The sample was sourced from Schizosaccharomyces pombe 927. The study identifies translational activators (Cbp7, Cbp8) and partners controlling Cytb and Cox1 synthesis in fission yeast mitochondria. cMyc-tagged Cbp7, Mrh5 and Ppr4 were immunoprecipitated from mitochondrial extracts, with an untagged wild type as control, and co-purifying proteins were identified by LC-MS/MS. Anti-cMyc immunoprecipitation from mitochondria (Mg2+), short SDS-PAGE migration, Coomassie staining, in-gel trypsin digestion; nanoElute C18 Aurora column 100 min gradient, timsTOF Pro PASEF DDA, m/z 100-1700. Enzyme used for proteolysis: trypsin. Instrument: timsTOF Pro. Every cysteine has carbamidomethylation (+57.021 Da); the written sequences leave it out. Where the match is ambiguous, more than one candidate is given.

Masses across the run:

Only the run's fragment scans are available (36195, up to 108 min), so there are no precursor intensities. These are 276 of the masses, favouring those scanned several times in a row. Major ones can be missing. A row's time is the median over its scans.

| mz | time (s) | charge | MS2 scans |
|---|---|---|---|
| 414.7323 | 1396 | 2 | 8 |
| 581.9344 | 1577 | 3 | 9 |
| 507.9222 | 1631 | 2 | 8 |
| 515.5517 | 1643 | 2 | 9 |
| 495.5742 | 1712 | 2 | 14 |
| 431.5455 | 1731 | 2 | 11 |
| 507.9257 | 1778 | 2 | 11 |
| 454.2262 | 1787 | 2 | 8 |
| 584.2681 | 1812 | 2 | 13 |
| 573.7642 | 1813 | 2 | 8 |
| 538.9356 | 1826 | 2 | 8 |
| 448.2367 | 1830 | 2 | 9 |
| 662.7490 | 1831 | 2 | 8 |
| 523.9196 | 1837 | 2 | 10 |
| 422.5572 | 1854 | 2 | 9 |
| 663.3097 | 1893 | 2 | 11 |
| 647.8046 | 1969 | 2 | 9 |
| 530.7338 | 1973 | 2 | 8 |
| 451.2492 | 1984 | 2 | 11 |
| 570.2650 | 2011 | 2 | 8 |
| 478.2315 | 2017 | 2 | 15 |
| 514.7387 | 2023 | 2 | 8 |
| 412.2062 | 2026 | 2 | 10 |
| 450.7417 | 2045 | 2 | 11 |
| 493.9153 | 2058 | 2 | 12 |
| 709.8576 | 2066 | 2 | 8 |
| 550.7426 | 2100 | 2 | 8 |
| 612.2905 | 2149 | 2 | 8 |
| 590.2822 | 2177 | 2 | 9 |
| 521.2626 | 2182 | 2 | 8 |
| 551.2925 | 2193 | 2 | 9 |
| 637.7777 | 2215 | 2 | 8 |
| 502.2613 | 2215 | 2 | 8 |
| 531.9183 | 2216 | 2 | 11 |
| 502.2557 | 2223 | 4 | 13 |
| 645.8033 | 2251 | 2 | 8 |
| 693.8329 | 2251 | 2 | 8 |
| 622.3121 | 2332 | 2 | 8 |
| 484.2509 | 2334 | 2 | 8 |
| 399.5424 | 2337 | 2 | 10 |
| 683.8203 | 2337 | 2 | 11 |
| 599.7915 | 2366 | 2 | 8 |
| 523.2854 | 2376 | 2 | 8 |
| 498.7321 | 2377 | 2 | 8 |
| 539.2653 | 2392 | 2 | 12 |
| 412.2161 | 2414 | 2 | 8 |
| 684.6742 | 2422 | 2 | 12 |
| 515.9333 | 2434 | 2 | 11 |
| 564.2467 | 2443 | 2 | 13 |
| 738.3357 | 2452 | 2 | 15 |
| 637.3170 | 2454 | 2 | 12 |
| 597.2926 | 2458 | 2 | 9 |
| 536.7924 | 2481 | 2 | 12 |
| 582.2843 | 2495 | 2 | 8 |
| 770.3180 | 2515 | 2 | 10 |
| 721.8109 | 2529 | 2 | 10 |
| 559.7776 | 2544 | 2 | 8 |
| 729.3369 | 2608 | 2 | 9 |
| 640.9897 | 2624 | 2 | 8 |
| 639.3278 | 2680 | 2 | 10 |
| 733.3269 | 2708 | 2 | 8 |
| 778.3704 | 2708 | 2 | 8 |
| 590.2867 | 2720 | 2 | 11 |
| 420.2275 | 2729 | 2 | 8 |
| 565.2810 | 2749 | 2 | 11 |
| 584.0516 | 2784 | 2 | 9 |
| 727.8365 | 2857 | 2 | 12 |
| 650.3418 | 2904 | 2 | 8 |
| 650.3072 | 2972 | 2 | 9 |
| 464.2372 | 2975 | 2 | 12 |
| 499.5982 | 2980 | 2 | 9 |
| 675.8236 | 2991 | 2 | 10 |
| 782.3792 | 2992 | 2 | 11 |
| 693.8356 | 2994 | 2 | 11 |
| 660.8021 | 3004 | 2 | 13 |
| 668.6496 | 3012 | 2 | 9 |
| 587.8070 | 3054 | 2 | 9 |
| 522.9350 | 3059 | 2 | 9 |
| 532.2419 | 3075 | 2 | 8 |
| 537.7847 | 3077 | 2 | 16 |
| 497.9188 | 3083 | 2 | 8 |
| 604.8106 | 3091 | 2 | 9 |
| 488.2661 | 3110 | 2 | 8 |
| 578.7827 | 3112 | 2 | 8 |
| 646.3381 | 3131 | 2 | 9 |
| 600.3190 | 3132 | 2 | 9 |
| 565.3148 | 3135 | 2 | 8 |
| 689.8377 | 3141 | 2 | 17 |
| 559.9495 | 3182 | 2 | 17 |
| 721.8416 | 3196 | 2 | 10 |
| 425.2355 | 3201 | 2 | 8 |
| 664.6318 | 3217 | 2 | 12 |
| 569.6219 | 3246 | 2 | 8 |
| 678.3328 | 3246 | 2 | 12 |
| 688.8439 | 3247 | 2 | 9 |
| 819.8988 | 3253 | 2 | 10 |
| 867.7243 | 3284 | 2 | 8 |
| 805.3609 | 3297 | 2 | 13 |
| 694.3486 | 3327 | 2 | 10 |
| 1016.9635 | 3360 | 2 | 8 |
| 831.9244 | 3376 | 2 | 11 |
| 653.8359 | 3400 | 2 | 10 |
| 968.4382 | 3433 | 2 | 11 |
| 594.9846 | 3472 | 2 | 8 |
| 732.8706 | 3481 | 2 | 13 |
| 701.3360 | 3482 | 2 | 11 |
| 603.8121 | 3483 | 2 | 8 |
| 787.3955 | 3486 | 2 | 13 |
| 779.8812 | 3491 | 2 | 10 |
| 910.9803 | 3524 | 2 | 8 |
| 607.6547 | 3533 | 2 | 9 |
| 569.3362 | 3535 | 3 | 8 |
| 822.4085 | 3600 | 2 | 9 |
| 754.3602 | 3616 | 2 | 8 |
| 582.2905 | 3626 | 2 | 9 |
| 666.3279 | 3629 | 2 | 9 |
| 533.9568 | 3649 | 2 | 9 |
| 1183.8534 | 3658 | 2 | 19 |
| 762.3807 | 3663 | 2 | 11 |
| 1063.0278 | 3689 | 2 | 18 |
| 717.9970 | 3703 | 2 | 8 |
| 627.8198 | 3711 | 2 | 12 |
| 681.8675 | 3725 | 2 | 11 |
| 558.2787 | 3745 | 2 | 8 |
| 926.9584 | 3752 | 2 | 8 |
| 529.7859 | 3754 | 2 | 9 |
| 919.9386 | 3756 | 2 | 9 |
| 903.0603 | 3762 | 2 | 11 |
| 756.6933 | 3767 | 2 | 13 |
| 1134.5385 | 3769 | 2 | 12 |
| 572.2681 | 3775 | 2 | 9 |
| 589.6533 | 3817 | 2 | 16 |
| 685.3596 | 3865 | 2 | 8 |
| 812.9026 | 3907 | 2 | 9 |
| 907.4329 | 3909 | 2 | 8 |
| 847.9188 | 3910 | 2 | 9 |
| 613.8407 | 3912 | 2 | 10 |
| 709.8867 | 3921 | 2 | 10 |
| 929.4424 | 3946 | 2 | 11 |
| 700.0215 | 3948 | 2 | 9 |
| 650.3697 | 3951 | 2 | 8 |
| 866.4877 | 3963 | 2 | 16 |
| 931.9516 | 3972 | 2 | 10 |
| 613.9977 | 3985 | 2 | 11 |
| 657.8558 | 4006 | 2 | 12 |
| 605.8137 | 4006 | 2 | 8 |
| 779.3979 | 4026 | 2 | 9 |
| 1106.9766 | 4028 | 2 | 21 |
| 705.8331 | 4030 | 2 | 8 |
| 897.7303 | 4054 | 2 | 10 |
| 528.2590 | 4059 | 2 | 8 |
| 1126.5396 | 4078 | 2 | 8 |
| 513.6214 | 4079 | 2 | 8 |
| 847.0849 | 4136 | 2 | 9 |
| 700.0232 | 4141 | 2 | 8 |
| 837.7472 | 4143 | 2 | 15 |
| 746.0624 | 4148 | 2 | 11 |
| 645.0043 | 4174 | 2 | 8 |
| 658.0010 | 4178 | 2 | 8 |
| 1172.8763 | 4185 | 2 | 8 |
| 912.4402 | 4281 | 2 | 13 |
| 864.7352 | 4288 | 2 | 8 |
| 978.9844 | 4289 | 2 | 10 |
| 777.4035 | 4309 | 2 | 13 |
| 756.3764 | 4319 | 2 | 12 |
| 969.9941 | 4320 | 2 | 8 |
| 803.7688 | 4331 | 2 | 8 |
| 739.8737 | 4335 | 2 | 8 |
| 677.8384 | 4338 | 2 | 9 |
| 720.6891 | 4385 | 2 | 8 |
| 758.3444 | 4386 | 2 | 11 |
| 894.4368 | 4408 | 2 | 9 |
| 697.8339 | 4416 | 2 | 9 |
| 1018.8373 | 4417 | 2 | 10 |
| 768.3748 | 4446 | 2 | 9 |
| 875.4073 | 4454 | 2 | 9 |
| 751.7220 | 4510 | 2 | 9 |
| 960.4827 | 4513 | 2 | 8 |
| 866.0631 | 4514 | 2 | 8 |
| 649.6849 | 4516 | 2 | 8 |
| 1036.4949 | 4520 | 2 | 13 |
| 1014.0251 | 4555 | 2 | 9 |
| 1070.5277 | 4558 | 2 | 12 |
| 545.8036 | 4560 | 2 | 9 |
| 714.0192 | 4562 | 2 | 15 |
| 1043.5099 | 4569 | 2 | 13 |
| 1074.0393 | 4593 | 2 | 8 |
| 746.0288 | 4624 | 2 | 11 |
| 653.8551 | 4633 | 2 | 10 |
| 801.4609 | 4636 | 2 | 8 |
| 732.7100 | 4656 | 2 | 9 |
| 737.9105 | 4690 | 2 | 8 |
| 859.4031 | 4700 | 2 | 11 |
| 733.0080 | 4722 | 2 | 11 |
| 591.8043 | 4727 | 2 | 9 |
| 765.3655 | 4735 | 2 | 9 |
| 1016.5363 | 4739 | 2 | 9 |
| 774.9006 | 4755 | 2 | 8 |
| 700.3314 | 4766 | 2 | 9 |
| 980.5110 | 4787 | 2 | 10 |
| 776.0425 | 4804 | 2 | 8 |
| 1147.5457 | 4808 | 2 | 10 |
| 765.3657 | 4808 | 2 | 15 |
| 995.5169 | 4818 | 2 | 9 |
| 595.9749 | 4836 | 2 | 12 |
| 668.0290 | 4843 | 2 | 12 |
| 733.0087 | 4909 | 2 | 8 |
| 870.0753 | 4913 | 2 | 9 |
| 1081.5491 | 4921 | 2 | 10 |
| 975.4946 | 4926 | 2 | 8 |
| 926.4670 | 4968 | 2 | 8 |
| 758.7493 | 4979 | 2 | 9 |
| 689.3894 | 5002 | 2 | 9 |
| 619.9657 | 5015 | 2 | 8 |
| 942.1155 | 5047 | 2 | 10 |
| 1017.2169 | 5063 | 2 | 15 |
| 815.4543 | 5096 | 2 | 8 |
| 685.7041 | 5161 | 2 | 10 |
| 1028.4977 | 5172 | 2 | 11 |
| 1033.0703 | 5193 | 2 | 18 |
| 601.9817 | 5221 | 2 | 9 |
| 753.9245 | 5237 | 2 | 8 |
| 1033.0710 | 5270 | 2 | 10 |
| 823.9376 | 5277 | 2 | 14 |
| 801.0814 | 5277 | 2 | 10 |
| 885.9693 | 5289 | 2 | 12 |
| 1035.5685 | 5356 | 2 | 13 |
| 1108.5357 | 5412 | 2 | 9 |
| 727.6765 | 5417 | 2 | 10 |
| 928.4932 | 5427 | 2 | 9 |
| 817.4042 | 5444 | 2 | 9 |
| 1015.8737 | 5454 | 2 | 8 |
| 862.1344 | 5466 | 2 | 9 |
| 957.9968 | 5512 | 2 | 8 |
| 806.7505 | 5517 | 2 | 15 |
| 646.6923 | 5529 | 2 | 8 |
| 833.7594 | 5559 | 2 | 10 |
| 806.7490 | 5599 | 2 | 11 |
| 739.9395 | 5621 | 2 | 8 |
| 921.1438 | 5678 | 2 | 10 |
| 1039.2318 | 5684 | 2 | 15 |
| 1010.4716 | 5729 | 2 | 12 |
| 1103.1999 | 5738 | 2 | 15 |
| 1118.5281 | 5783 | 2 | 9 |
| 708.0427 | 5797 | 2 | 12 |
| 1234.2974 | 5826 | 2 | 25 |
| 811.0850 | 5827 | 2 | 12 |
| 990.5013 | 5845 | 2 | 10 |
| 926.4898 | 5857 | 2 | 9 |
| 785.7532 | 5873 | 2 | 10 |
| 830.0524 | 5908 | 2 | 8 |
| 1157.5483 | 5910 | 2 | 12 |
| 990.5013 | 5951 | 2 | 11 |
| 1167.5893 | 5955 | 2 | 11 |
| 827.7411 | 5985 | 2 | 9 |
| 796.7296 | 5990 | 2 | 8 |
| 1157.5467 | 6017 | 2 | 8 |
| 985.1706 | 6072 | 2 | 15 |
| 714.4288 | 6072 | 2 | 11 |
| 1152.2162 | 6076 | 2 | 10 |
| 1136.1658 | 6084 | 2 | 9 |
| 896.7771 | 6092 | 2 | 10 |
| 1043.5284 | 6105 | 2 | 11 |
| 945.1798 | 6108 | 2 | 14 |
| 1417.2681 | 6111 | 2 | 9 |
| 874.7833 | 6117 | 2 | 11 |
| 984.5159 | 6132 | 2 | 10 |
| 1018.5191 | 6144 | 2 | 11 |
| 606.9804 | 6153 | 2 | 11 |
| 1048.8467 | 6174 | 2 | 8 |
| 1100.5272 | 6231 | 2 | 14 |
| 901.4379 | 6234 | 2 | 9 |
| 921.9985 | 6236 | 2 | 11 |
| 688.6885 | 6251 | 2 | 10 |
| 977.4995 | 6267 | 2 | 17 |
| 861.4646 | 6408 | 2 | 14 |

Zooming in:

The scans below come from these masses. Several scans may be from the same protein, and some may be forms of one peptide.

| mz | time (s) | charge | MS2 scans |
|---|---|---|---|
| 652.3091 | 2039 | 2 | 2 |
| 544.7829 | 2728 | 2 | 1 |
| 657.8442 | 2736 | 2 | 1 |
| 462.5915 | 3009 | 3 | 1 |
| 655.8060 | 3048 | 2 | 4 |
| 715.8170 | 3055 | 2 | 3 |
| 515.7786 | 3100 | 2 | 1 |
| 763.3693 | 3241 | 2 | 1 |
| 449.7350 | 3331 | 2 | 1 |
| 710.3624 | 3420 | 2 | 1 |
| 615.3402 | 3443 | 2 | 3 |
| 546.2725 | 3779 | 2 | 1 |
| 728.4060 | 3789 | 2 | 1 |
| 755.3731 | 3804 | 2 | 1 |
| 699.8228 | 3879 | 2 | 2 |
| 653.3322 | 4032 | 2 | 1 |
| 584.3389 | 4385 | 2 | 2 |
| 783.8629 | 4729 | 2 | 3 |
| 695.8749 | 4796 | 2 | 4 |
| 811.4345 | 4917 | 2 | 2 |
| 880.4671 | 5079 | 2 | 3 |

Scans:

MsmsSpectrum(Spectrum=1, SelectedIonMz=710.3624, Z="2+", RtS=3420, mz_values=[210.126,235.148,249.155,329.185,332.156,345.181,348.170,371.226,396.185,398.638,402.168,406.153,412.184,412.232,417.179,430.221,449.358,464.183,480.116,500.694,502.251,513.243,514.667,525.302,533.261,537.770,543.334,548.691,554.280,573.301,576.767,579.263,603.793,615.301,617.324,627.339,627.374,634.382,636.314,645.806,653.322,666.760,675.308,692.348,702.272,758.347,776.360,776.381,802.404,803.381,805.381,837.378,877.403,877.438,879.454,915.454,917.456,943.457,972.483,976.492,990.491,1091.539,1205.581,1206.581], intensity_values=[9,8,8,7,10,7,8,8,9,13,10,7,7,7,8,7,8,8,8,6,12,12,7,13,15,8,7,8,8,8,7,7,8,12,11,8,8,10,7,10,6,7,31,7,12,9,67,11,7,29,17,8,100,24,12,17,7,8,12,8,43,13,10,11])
Fragment ions:
mz,ion
675.308,y5
776.360,y6 +T
877.403,y7 +T
990.491,y8 +L
1091.539,y9 +T
1205.581,y10 +N
329.185,b3 +LTN
430.221,b4 +T
332.156,y3-NH3
758.347,y6-H2O
972.483,y8-H2O
525.302,b5-H2O
627.339,b6-NH3
1206.581,y10 13C
Proposed peptide: LTNTLTTYYSSR, probability 0.99
Protein: Chromatin structure-remodeling complex subunit snf21 (snf21, Q9UTN6)

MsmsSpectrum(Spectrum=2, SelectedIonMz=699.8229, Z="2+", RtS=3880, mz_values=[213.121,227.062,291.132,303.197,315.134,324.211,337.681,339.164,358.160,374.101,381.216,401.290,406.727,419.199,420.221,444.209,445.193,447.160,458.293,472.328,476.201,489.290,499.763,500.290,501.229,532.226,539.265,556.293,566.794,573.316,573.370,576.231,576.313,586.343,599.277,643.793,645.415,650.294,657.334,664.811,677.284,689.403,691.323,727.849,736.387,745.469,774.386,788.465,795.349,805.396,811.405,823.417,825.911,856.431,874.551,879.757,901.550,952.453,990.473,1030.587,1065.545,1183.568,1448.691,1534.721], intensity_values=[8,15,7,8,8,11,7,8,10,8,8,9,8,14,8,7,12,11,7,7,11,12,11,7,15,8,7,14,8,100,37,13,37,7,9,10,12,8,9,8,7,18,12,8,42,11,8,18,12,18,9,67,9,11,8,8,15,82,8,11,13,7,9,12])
Fragment ions:
mz,ion
573.316,y5
736.387,y6 +Y
823.417,y7 +S
952.453,y8 +E
1065.545,y9 +L
576.231,b5
556.293,y5-NH3
805.396,y7-H2O
691.323,p-NH3 2+
358.160,DLE internal
445.193,SDLE internal
Proposed peptide: MSDLESYPAVMR, probability 0.90
Protein: Chromatin structure-remodeling complex subunit snf21 (snf21, Q9UTN6)

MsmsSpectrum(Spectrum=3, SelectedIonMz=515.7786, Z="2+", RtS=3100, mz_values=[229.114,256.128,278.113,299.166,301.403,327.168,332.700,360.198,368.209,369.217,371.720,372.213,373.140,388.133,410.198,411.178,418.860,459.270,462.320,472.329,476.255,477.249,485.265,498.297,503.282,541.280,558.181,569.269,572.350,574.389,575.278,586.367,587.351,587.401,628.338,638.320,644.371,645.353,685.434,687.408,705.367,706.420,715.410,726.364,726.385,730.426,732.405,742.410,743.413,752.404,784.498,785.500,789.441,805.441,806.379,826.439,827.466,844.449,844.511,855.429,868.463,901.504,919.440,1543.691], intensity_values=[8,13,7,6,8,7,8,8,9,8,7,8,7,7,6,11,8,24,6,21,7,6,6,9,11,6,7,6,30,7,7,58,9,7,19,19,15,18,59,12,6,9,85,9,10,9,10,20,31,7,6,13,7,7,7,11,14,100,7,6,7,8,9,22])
Fragment ions:
mz,ion
472.329,y4
586.367,y5 +N
715.410,y6 +E
844.449,y7 +E
826.439,y7-H2O
Proposed peptide: SVEENILAR, probability 0.99
Protein: Chromatin structure-remodeling complex subunit snf21 (snf21, Q9UTN6)

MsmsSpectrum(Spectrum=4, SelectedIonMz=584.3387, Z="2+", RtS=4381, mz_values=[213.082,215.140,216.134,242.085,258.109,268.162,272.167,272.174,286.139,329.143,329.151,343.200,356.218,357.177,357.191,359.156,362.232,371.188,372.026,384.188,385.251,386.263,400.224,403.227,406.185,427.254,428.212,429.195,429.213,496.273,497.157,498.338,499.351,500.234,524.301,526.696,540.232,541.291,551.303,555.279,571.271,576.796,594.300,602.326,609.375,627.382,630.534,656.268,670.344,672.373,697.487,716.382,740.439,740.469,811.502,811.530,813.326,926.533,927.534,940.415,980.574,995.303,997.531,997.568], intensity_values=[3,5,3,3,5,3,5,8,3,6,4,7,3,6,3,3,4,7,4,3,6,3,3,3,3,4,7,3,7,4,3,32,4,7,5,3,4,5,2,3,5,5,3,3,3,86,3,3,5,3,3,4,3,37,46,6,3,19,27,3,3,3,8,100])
Fragment ions:
mz,ion
272.174,y2 +PR
385.251,y3 +I
498.338,y4 +I
627.382,y5 +E
740.469,y6 +I
811.502,y7 +A
926.533,y8 +D
997.568,y9 +A
357.177,b4
428.212,b5 +A
541.291,b6 +I
670.344,b7 +E
609.375,y5-H2O
258.109,ADA internal
286.139,VAD internal
356.218,IEI internal
427.254,AIEI internal
429.195,DAIE internal
Proposed peptide: AVADAIEIIPR, probability 0.99
Protein: T-complex protein 1 subunit gamma (cct3, O74341)

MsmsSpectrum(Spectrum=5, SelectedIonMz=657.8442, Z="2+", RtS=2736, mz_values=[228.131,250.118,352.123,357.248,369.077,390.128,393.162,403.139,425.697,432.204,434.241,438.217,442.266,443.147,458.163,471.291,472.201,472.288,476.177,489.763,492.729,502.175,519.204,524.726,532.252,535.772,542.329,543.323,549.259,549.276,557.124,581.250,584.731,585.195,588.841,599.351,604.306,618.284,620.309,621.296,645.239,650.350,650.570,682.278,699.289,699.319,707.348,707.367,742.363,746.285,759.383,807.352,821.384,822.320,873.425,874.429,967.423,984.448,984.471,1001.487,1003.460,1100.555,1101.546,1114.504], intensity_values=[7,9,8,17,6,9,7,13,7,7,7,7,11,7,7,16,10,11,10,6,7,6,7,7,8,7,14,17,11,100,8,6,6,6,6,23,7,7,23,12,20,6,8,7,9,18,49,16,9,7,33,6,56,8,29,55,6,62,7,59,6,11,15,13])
Fragment ions:
mz,ion
357.248,y3 +PIK
471.291,y4 +N
542.329,y5 +A
599.351,y6 +G
759.383,y7 +C
873.425,y8 +N
1001.487,y9 +Q
1100.555,y10 +V
442.266,b4
742.363,y7-NH3
984.448,y9-NH3
492.729,y9-NH3 2+
699.319,b6-NH3
403.139,QNC internal
Proposed peptide: TLVQNCGANPIK, probability 0.99
Protein: T-complex protein 1 subunit gamma (cct3, O74341)

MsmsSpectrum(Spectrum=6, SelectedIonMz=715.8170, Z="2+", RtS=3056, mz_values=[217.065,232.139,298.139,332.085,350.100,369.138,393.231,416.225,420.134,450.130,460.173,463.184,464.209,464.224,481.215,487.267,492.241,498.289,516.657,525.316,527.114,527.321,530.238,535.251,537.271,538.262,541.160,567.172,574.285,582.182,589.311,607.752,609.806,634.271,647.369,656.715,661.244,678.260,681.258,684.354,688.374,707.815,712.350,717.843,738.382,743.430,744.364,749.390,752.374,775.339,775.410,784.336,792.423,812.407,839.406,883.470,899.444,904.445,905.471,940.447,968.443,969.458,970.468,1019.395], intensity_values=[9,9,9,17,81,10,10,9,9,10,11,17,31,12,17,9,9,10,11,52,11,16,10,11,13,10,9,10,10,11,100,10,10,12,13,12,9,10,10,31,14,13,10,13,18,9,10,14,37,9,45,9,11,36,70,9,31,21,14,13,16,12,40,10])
Fragment ions:
mz,ion
589.311,y5
752.374,y6 +Y
839.406,y7 +S
968.443,y8 +E
350.100,b3 +M[+15.9949]SD
463.184,b4 +L
525.316,y5-CH4SO
688.374,y6-CH4SO
775.410,y7-CH4SO
904.445,y8-CH4SO
217.065,b2-H2O
661.244,b6-H2O
Proposed peptide: M[+15.9949]SDLESYPAVM[+15.9949]R, probability 0.90
Protein: Chromatin structure-remodeling complex subunit snf21 (snf21, Q9UTN6)

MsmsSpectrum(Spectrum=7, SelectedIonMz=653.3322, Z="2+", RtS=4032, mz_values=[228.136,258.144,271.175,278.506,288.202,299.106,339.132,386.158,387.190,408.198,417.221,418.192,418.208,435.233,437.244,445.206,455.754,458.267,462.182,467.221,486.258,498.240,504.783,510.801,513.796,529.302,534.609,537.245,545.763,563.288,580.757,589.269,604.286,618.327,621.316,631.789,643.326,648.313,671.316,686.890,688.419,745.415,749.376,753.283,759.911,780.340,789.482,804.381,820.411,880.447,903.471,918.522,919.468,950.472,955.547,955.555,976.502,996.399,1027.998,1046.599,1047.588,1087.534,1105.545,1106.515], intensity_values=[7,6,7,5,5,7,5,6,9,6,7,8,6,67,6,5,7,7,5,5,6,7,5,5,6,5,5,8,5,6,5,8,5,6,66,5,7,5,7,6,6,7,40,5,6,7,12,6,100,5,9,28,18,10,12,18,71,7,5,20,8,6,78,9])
Fragment ions:
mz,ion
435.233,y3 +PYR
621.316,y4 +W
749.376,y5 +Q
820.411,y6 +A
976.502,y8 +GV
1105.545,y9 +E
387.190,b4
486.258,b5 +V
418.208,y3-NH3
604.286,y4-NH3
1087.534,y9-H2O
950.472,b9-H2O
228.136,GVA internal
Proposed peptide: SIEGVAQWPYR, probability 0.99
Protein: T-complex protein 1 subunit gamma (cct3, O74341)

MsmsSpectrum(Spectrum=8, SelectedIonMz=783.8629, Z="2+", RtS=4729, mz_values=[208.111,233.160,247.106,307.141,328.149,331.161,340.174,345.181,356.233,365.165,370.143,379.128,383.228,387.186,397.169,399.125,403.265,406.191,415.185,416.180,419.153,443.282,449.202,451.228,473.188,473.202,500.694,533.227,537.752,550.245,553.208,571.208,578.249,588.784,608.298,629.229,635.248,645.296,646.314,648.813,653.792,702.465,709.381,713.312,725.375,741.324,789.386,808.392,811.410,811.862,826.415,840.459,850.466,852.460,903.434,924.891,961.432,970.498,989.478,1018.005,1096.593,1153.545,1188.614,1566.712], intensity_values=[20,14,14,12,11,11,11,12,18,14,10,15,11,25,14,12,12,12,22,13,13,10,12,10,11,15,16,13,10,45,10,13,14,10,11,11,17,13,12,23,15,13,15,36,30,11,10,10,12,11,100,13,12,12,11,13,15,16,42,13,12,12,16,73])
Fragment ions:
mz,ion
307.141,y2 +CK
725.375,y6
826.415,y7 +T
989.478,y8 +Y
415.185,b4
578.249,b5 +Y
397.169,b4-H2O
387.186,a4
1566.712,p
571.208,DEYY internal
Proposed peptide: LGDEYYTFLTGCK, probability 0.90
Protein: T-complex protein 1 subunit gamma (cct3, O74341)

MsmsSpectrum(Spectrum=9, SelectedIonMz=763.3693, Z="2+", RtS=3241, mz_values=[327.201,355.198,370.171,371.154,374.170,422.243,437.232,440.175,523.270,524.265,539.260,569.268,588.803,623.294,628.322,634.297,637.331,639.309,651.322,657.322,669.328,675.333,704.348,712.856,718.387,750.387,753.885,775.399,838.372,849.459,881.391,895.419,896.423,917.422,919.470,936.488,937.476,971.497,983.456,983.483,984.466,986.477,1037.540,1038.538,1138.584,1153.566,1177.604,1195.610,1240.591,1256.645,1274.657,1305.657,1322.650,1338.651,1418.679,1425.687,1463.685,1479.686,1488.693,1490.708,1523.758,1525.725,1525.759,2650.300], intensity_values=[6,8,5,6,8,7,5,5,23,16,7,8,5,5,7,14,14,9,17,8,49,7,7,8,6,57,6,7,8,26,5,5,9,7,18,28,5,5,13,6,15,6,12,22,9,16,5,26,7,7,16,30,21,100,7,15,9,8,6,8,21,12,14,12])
Fragment ions:
mz,ion
422.243,y4
569.268,y5 +M[+15.9949]
896.423,y8 +NNV
983.456,y9 +S
1153.566,y11 +GI
1240.591,y12 +S
669.328,y13 2+ +P
712.856,y14 2+ +S
651.322,y6-NH3
718.387,y7-CH4SO
637.331,y13-CH4SO 2+
1525.725,p
984.466,y9 13C
Proposed peptide: TSPSGISNNVM[+15.9949]GFAK, probability 0.99
Protein: Inositol phosphoceramide mannosyltransferase 3 (SPAC17G8.11c, Q10323)

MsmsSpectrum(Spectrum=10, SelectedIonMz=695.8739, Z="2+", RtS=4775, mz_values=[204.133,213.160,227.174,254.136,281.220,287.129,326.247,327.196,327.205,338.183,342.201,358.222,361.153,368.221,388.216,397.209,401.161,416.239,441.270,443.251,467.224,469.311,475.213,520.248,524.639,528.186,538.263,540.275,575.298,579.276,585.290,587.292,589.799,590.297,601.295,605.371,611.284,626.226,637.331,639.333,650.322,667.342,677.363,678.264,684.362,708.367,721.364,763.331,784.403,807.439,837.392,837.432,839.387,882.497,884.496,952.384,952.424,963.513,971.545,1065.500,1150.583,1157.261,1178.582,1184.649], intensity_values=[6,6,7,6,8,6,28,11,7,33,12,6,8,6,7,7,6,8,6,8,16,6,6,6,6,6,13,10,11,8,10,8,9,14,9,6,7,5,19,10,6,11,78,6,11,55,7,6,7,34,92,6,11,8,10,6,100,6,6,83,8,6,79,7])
Fragment ions:
mz,ion
338.183,y2 +YR
467.224,y3 +E
677.363,y5 +PL
837.392,y6 +C
952.424,y7 +D
1065.500,y8 +L
1178.582,y9 +L
589.799,y9 2+
639.333,y10 2+ +V
213.160,b2 +IV
326.247,b3 +L
227.174,LL internal
342.201,LLD internal
441.270,VLLD internal
Proposed peptide: IVLLDCPLEYR, probability 0.99
Protein: T-complex protein 1 subunit gamma (cct3, O74341)

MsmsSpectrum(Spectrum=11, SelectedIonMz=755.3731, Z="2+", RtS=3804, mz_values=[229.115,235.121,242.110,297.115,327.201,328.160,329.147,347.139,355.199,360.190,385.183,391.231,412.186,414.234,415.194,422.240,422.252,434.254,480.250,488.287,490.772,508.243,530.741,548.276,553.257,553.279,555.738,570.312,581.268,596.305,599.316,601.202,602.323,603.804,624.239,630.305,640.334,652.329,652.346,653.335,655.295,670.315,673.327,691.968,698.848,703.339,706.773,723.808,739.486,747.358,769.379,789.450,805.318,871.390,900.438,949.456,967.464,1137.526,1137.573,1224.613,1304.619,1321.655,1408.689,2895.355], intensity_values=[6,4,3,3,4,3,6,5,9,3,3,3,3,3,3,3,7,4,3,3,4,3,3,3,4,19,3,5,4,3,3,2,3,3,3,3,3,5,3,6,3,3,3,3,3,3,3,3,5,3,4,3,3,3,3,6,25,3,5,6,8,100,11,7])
Against scan 9, this peptide measures about 15.99 Da lighter. Recurring here: scan 9's y4. Moved by the same mass: scan 9's y5 to 553.279, y9 to 967.464, y11 to 1137.573, y12 to 1224.613.
Fragment ions:
mz,ion
422.240,y4
553.279,y5 +M
652.346,y6 +V
967.464,y9 +SNN
1137.573,y11 +GI
1224.613,y12 +S
1321.655,y13 +P
1408.689,y14 +S
630.305,b7
949.456,y9-H2O
603.804,y12-H2O 2+
1304.619,y13-NH3
652.329,y13-H2O 2+
412.186,b5-H2O
328.160,NNV internal
329.147,SPSG internal
355.199,PSGI internal
415.194,SNNV internal
Proposed peptide: TSPSGISNNVMGFAK, probability 0.99
Protein: Inositol phosphoceramide mannosyltransferase 3 (SPAC17G8.11c, Q10323)

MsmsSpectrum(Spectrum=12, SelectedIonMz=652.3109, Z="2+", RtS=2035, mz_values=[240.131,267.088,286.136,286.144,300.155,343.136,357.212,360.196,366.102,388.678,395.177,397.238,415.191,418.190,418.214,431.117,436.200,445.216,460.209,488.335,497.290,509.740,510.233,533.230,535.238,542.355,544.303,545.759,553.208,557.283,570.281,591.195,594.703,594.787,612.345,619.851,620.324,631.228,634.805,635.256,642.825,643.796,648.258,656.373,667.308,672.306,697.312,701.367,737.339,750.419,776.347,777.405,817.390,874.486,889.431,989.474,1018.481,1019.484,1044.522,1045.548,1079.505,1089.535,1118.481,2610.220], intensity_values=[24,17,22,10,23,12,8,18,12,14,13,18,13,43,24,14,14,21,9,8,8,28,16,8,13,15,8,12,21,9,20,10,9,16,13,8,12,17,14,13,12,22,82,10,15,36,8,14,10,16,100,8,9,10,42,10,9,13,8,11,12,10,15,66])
Fragment ions:
mz,ion
533.230,y4
648.258,y5 +D
776.347,y6 +K
388.678,y6 2+
889.431,y7 +L
445.216,y7 2+
1018.481,y8 +E
509.740,y8 2+
1089.535,y9 +A
594.787,y10 2+ +V
286.136,b3 +DVA
415.191,b4 +E
656.373,b6 +LK
286.144,y2-H2O
631.228,y5-NH3
643.796,p-NH3 2+
300.155,VAE internal
357.212,LKD internal
Proposed peptide: DVAELKDDNER, probability 0.99
Protein: Chromatin structure-remodeling complex subunit snf21 (snf21, Q9UTN6)

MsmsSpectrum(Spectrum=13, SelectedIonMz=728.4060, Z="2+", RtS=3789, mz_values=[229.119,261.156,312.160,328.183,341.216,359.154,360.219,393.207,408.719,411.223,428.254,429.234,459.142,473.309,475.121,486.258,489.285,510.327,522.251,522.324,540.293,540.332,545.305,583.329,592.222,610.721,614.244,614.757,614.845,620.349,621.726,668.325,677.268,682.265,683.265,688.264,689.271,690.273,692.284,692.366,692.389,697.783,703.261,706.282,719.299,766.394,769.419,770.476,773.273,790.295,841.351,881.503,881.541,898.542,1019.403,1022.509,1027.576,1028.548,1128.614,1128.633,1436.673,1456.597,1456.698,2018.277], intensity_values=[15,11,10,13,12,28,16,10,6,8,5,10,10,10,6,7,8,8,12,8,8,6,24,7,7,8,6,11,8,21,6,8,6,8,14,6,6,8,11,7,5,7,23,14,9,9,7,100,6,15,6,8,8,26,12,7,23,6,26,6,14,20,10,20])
Fragment ions:
mz,ion
261.156,y3 +GGK
360.219,y4 +V
473.309,y5 +L
770.476,y8 +PSI
898.542,y9 +Q
1027.576,y10 +E
1128.633,y11 +T
229.119,b2 +EV
328.183,b3 +V
429.234,b4 +T
881.503,y9-NH3
411.223,b4-H2O
668.325,b6-H2O
359.154,TEQ internal
510.327,PSILV internal
Proposed peptide: EVVTEQPSILVGGK, probability 0.99
Protein: Chromatin structure-remodeling complex subunit snf21 (snf21, Q9UTN6)

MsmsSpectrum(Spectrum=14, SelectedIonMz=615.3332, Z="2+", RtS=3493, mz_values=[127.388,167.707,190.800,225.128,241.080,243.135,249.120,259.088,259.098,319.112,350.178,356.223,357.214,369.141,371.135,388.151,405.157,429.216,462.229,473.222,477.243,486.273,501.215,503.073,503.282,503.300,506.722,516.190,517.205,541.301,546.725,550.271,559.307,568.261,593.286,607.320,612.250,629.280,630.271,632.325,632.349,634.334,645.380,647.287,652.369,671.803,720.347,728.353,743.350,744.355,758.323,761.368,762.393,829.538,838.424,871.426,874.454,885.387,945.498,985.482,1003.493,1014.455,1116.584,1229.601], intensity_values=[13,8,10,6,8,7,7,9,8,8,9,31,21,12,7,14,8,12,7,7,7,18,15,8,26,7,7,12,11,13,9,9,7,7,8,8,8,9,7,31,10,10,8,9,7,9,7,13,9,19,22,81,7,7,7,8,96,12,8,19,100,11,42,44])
Fragment ions:
mz,ion
503.282,y4
632.325,y5 +E
761.368,y6 +E
874.454,y7 +I
1003.493,y8 +E
1116.584,y9 +L
357.214,y3-NH3
743.350,y6-H2O
429.216,y7-NH3 2+
985.482,y8-H2O
838.424,b7-H2O
243.135,LE internal
516.190,EEEQ internal
Proposed peptide: ILEIEEEQVK, probability 0.99
Protein: T-complex protein 1 subunit gamma (cct3, O74341)

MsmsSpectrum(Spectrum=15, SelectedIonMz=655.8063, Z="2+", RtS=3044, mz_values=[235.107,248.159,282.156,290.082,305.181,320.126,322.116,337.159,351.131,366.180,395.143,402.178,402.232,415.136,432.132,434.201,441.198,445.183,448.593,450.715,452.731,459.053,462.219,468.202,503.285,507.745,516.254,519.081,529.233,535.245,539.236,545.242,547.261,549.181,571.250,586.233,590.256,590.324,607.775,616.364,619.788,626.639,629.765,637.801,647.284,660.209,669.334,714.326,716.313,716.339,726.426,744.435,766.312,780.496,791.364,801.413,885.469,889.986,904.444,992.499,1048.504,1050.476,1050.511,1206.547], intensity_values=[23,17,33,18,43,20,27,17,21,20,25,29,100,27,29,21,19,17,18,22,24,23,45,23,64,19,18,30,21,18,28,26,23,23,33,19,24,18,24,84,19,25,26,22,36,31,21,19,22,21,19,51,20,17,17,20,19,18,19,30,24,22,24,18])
Fragment ions:
mz,ion
305.181,y3 +SAK
402.232,y4 +P
503.285,y5 +T
616.364,y6 +I
744.435,y7 +Q
904.444,y8 +C
452.731,y8 2+
1048.504,y10 +GS
320.126,b3 +DFG
726.426,y7-H2O
516.254,y10-NH3 2+
549.181,b5-H2O
235.107,a2
647.284,p-NH3 2+
402.178,CQI internal
Proposed peptide: DFGSCQITPSAK, probability 0.99
Protein: Chromatin structure-remodeling complex subunit snf21 (snf21, Q9UTN6)

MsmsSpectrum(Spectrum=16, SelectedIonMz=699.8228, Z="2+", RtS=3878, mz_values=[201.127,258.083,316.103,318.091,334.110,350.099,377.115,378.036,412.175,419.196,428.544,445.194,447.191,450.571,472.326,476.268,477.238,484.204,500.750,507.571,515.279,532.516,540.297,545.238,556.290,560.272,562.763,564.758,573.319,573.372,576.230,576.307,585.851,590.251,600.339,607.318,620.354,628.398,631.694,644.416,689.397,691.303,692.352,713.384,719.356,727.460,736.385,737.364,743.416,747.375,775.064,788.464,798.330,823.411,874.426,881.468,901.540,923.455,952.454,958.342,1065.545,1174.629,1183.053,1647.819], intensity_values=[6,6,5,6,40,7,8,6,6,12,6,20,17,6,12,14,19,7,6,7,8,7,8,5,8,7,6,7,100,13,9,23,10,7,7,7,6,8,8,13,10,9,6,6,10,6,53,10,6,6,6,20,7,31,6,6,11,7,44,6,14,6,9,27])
Same precursor as scan 2 and at about the same time. Recurring here: scan 2's b5, y5, y6, y7, y8 and y9.
Fragment ions:
mz,ion
476.268,y4
573.319,y5 +P
736.385,y6 +Y
823.411,y7 +S
952.454,y8 +E
1065.545,y9 +L
334.110,b3 +MSD
447.191,b4 +L
576.230,b5 +E
556.290,y5-NH3
719.356,y6-NH3
419.196,a4
691.303,p-NH3 2+
445.194,SDLE internal
Proposed peptide: MSDLESYPAVMR, probability 0.99
Protein: Chromatin structure-remodeling complex subunit snf21 (snf21, Q9UTN6)

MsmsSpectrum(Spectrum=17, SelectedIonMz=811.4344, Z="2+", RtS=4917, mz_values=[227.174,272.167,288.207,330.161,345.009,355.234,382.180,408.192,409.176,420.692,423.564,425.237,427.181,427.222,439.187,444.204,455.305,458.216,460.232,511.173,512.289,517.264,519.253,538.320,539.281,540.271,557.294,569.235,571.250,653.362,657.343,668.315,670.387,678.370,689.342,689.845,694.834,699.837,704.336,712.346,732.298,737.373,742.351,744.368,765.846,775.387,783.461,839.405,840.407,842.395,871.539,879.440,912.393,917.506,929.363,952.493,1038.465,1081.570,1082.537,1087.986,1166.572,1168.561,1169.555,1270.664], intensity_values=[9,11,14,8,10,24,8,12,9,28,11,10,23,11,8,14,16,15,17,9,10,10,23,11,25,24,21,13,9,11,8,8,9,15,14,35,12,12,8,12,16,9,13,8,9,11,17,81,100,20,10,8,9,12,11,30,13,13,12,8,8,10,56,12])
Fragment ions:
mz,ion
742.351,y5
839.405,y6 +P
952.493,y7 +L
1168.561,y9 +SE
227.174,b2 +LI
355.234,b3 +Q
783.461,b7
689.342,y11-H2O 2+
427.222,SELP internal
Proposed peptide: LIQVSELPEFYQR, probability 0.99
Protein: Chromatin structure-remodeling complex subunit snf21 (snf21, Q9UTN6)

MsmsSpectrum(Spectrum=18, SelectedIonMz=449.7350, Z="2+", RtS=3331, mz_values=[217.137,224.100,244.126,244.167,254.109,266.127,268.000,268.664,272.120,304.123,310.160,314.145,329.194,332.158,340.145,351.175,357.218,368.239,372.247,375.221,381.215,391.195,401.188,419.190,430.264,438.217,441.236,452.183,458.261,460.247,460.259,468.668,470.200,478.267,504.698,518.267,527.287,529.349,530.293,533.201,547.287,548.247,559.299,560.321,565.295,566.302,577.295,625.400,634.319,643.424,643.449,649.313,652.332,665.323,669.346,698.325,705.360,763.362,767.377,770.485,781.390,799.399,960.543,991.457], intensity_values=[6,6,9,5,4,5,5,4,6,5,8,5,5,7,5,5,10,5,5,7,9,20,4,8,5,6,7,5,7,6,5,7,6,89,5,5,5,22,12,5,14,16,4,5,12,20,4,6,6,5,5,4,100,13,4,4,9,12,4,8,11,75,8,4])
Fragment ions:
mz,ion
381.215,y3 +FSK
478.267,y4 +P
565.295,y5 +S
652.332,y6 +S
799.399,y7 +F
518.267,b5
665.323,b6 +F
460.259,y4-H2O
547.287,y5-H2O
634.319,y6-H2O
781.390,y7-H2O
391.195,y7-H2O 2+
Proposed peptide: VFSSPFSK, probability 0.99
Protein: Inositol phosphoceramide mannosyltransferase 3 (SPAC17G8.11c, Q10323)

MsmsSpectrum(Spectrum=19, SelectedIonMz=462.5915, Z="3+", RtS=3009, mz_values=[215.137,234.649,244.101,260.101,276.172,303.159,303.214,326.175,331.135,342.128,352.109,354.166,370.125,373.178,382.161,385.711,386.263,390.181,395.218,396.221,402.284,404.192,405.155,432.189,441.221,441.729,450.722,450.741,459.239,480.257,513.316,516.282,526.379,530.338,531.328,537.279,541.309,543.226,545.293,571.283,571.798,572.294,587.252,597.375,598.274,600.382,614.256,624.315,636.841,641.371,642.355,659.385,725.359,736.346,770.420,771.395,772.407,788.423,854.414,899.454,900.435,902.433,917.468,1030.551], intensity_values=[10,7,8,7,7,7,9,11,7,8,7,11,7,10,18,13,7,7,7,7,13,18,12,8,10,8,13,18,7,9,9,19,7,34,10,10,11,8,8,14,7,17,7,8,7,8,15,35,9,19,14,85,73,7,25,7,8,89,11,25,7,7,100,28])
Against scan 14, the neutral mass is about 156.10 Da heavier. Moved by the same mass: that scan's y4 to 659.385 (y5 here), y5 to 788.423 (y6 here), y6 to 917.468 (y7 here), y7 to 1030.551 (y8 here).
Fragment ions:
mz,ion
303.214,y2 +KR
402.284,y3 +V
530.338,y4 +Q
659.385,y5 +E
788.423,y6 +E
917.468,y7 +E
459.239,y7 2+
1030.551,y8 +I
636.841,y10 2+ +LE
513.316,y4-NH3
641.371,y5-H2O
642.355,y5-NH3
770.420,y6-H2O
771.395,y6-NH3
385.711,y6-H2O 2+
899.454,y7-H2O
900.435,y7-NH3
450.722,y7-NH3 2+
571.798,y9-NH3 2+
Proposed peptide: ILEIEEEQVKR, probability 0.99
Protein: T-complex protein 1 subunit gamma (cct3, O74341)
Apparently also in the isolation window: AETSGWFK [z=2] - y3 480.257, y4 537.279, y5 624.315, y6 725.359

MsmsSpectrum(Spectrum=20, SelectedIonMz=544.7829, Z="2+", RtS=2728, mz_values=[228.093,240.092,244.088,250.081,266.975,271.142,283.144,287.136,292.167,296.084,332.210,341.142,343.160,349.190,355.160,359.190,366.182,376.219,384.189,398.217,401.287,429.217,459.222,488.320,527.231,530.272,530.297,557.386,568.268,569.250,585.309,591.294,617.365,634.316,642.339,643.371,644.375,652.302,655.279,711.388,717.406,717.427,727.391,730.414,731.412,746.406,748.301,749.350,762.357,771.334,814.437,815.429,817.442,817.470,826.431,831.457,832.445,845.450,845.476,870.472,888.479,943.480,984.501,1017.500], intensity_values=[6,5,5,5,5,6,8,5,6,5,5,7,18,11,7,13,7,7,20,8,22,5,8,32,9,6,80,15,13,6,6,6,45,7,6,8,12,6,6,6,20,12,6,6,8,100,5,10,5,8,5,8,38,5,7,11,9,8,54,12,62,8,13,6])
Fragment ions:
mz,ion
488.320,y4
617.365,y5 +E
746.406,y6 +E
845.476,y7 +V
244.088,b2 +NE
343.160,b3 +V
Proposed peptide: NEVEETIVR, probability 0.99
Protein: Chromatin structure-remodeling complex subunit snf21 (snf21, Q9UTN6)

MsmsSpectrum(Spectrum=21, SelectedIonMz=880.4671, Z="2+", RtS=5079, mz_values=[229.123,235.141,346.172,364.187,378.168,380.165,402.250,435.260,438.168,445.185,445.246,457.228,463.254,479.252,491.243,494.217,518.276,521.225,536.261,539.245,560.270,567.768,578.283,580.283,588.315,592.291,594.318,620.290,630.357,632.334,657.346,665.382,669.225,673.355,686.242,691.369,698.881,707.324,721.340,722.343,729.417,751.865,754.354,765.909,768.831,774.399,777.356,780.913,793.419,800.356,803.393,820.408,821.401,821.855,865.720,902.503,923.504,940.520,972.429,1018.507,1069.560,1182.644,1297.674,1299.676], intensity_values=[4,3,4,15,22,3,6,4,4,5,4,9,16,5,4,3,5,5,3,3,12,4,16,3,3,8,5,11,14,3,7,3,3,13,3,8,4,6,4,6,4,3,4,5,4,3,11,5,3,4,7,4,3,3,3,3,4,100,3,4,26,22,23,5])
Fragment ions:
mz,ion
402.250,y3 +QVR
630.357,y5 +ID
729.417,y6 +V
940.520,y8 +PN
1069.560,y9 +E
1182.644,y10 +L
1297.674,y11 +D
698.881,y12 2+ +V
364.187,b3 +SIY
463.254,b4 +V
578.283,b5 +D
691.369,b6 +L
820.408,b7 +E
923.504,y8-NH3
346.172,b3-H2O
445.246,b4-H2O
560.270,b5-H2O
673.355,b6-H2O
435.260,a4
378.168,YVD internal
457.228,VDLE internal
Proposed peptide: SIYVDLEPNVIDQVR, probability 0.99
Protein: Tubulin alpha-1 chain (nda2, P04688) (or a close relative)

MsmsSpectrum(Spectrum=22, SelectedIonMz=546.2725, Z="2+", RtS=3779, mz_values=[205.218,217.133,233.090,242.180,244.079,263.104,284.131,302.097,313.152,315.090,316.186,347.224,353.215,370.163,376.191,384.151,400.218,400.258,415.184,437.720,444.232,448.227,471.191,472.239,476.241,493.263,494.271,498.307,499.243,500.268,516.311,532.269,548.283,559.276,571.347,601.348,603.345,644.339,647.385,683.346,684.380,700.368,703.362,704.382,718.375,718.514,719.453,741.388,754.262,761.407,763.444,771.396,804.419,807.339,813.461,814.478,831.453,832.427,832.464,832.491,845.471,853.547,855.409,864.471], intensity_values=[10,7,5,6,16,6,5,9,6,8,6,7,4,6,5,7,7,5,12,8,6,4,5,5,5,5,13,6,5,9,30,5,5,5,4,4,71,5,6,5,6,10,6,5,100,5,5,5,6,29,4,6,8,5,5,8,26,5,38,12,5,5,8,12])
Fragment ions:
mz,ion
516.311,y4
603.345,y5 +S
718.375,y6 +D
831.453,y7 +I
400.218,y3-NH3
498.307,y4-H2O
700.368,y6-H2O
813.461,y7-H2O
471.191,b4-H2O
Proposed peptide: EMIDSVLER, probability 0.99
Protein: Tubulin alpha-1 chain (nda2, P04688)

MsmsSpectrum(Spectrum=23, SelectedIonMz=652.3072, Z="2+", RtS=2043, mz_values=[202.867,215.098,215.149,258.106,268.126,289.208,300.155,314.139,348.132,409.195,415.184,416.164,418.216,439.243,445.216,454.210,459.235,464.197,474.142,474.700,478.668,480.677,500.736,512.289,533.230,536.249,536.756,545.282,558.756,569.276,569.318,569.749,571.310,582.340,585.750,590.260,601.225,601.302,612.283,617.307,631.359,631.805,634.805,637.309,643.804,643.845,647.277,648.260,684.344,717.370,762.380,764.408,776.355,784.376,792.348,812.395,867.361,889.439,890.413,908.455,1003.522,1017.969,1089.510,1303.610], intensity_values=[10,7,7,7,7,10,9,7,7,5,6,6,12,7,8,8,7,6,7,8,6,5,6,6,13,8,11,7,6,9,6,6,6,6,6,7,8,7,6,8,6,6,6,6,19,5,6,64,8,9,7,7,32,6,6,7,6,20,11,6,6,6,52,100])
The same precursor as scan 12 and at about the same time. Shared peaks include scan 12's b4, y4, y5, y6, y7 and y7 2+.
Fragment ions:
mz,ion
533.230,y4
648.260,y5 +D
776.355,y6 +K
889.439,y7 +L
445.216,y7 2+
1089.510,y9 +AE
415.184,b4
500.736,b9 2+
536.249,y9-H2O 2+
536.756,y9-NH3 2+
268.126,b3-H2O
643.804,p-NH3 2+
1303.610,p
300.155,VAE internal
Proposed peptide: DVAELKDDNER, probability 0.99
Protein: Chromatin structure-remodeling complex subunit snf21 (snf21, Q9UTN6)

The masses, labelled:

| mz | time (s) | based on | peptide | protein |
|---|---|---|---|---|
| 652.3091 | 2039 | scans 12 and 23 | DVAELKDDNER | snf21 |
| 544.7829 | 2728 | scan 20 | NEVEETIVR | snf21 |
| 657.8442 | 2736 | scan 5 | TLVQNCGANPIK | cct3 |
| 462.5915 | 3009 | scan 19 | ILEIEEEQVKR | cct3 |
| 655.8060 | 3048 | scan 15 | DFGSCQITPSAK | snf21 |
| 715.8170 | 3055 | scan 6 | M[+15.9949]SDLESYPAVM[+15.9949]R | snf21 |
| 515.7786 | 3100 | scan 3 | SVEENILAR | snf21 |
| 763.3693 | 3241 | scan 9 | TSPSGISNNVM[+15.9949]GFAK | SPAC17G8.11c |
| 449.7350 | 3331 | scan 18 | VFSSPFSK | SPAC17G8.11c |
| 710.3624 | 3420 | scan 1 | LTNTLTTYYSSR | snf21 |
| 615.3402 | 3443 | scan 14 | ILEIEEEQVK | cct3 |
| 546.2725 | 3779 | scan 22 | EMIDSVLER | nda2 |
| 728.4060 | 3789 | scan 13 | EVVTEQPSILVGGK | snf21 |
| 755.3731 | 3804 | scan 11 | TSPSGISNNVMGFAK | SPAC17G8.11c |
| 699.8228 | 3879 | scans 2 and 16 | MSDLESYPAVMR | snf21 |
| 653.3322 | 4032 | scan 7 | SIEGVAQWPYR | cct3 |
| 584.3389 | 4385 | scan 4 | AVADAIEIIPR | cct3 |
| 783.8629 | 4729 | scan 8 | LGDEYYTFLTGCK | cct3 |
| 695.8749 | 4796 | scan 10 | IVLLDCPLEYR | cct3 |
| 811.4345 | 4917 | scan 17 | LIQVSELPEFYQR | snf21 |
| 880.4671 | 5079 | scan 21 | SIYVDLEPNVIDQVR | nda2 (or a close relative) |

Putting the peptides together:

- Scans 1, 2, 3, 6, 12, 13, 15, 16, 17, 20 and 23: 8 peptides of Chromatin structure-remodeling complex subunit snf21 (snf21, Q9UTN6). These scans cover residues 10-18, 130-141, 165-187, 403-416, 556-567, 865-873 and 963-975 of its 1199 residues.
- Scans 4, 5, 7, 8, 10, 14 and 19: 7 peptides of T-complex protein 1 subunit gamma (cct3, O74341). These scans cover residues 236-246, 265-275, 353-365 and 426-459 of its 528 residues.
- Scans 9, 11 and 18: 2 peptides of Inositol phosphoceramide mannosyltransferase 3 (SPAC17G8.11c, Q10323). These scans cover residues 162-176 and 305-312 of its 356 residues.
- Scans 21 and 22: 2 peptides of Tubulin alpha-1 chain (nda2, P04688). These scans cover residues 69-83 and 117-125 of its 455 residues. 1 of the peptides could also come from a close relative.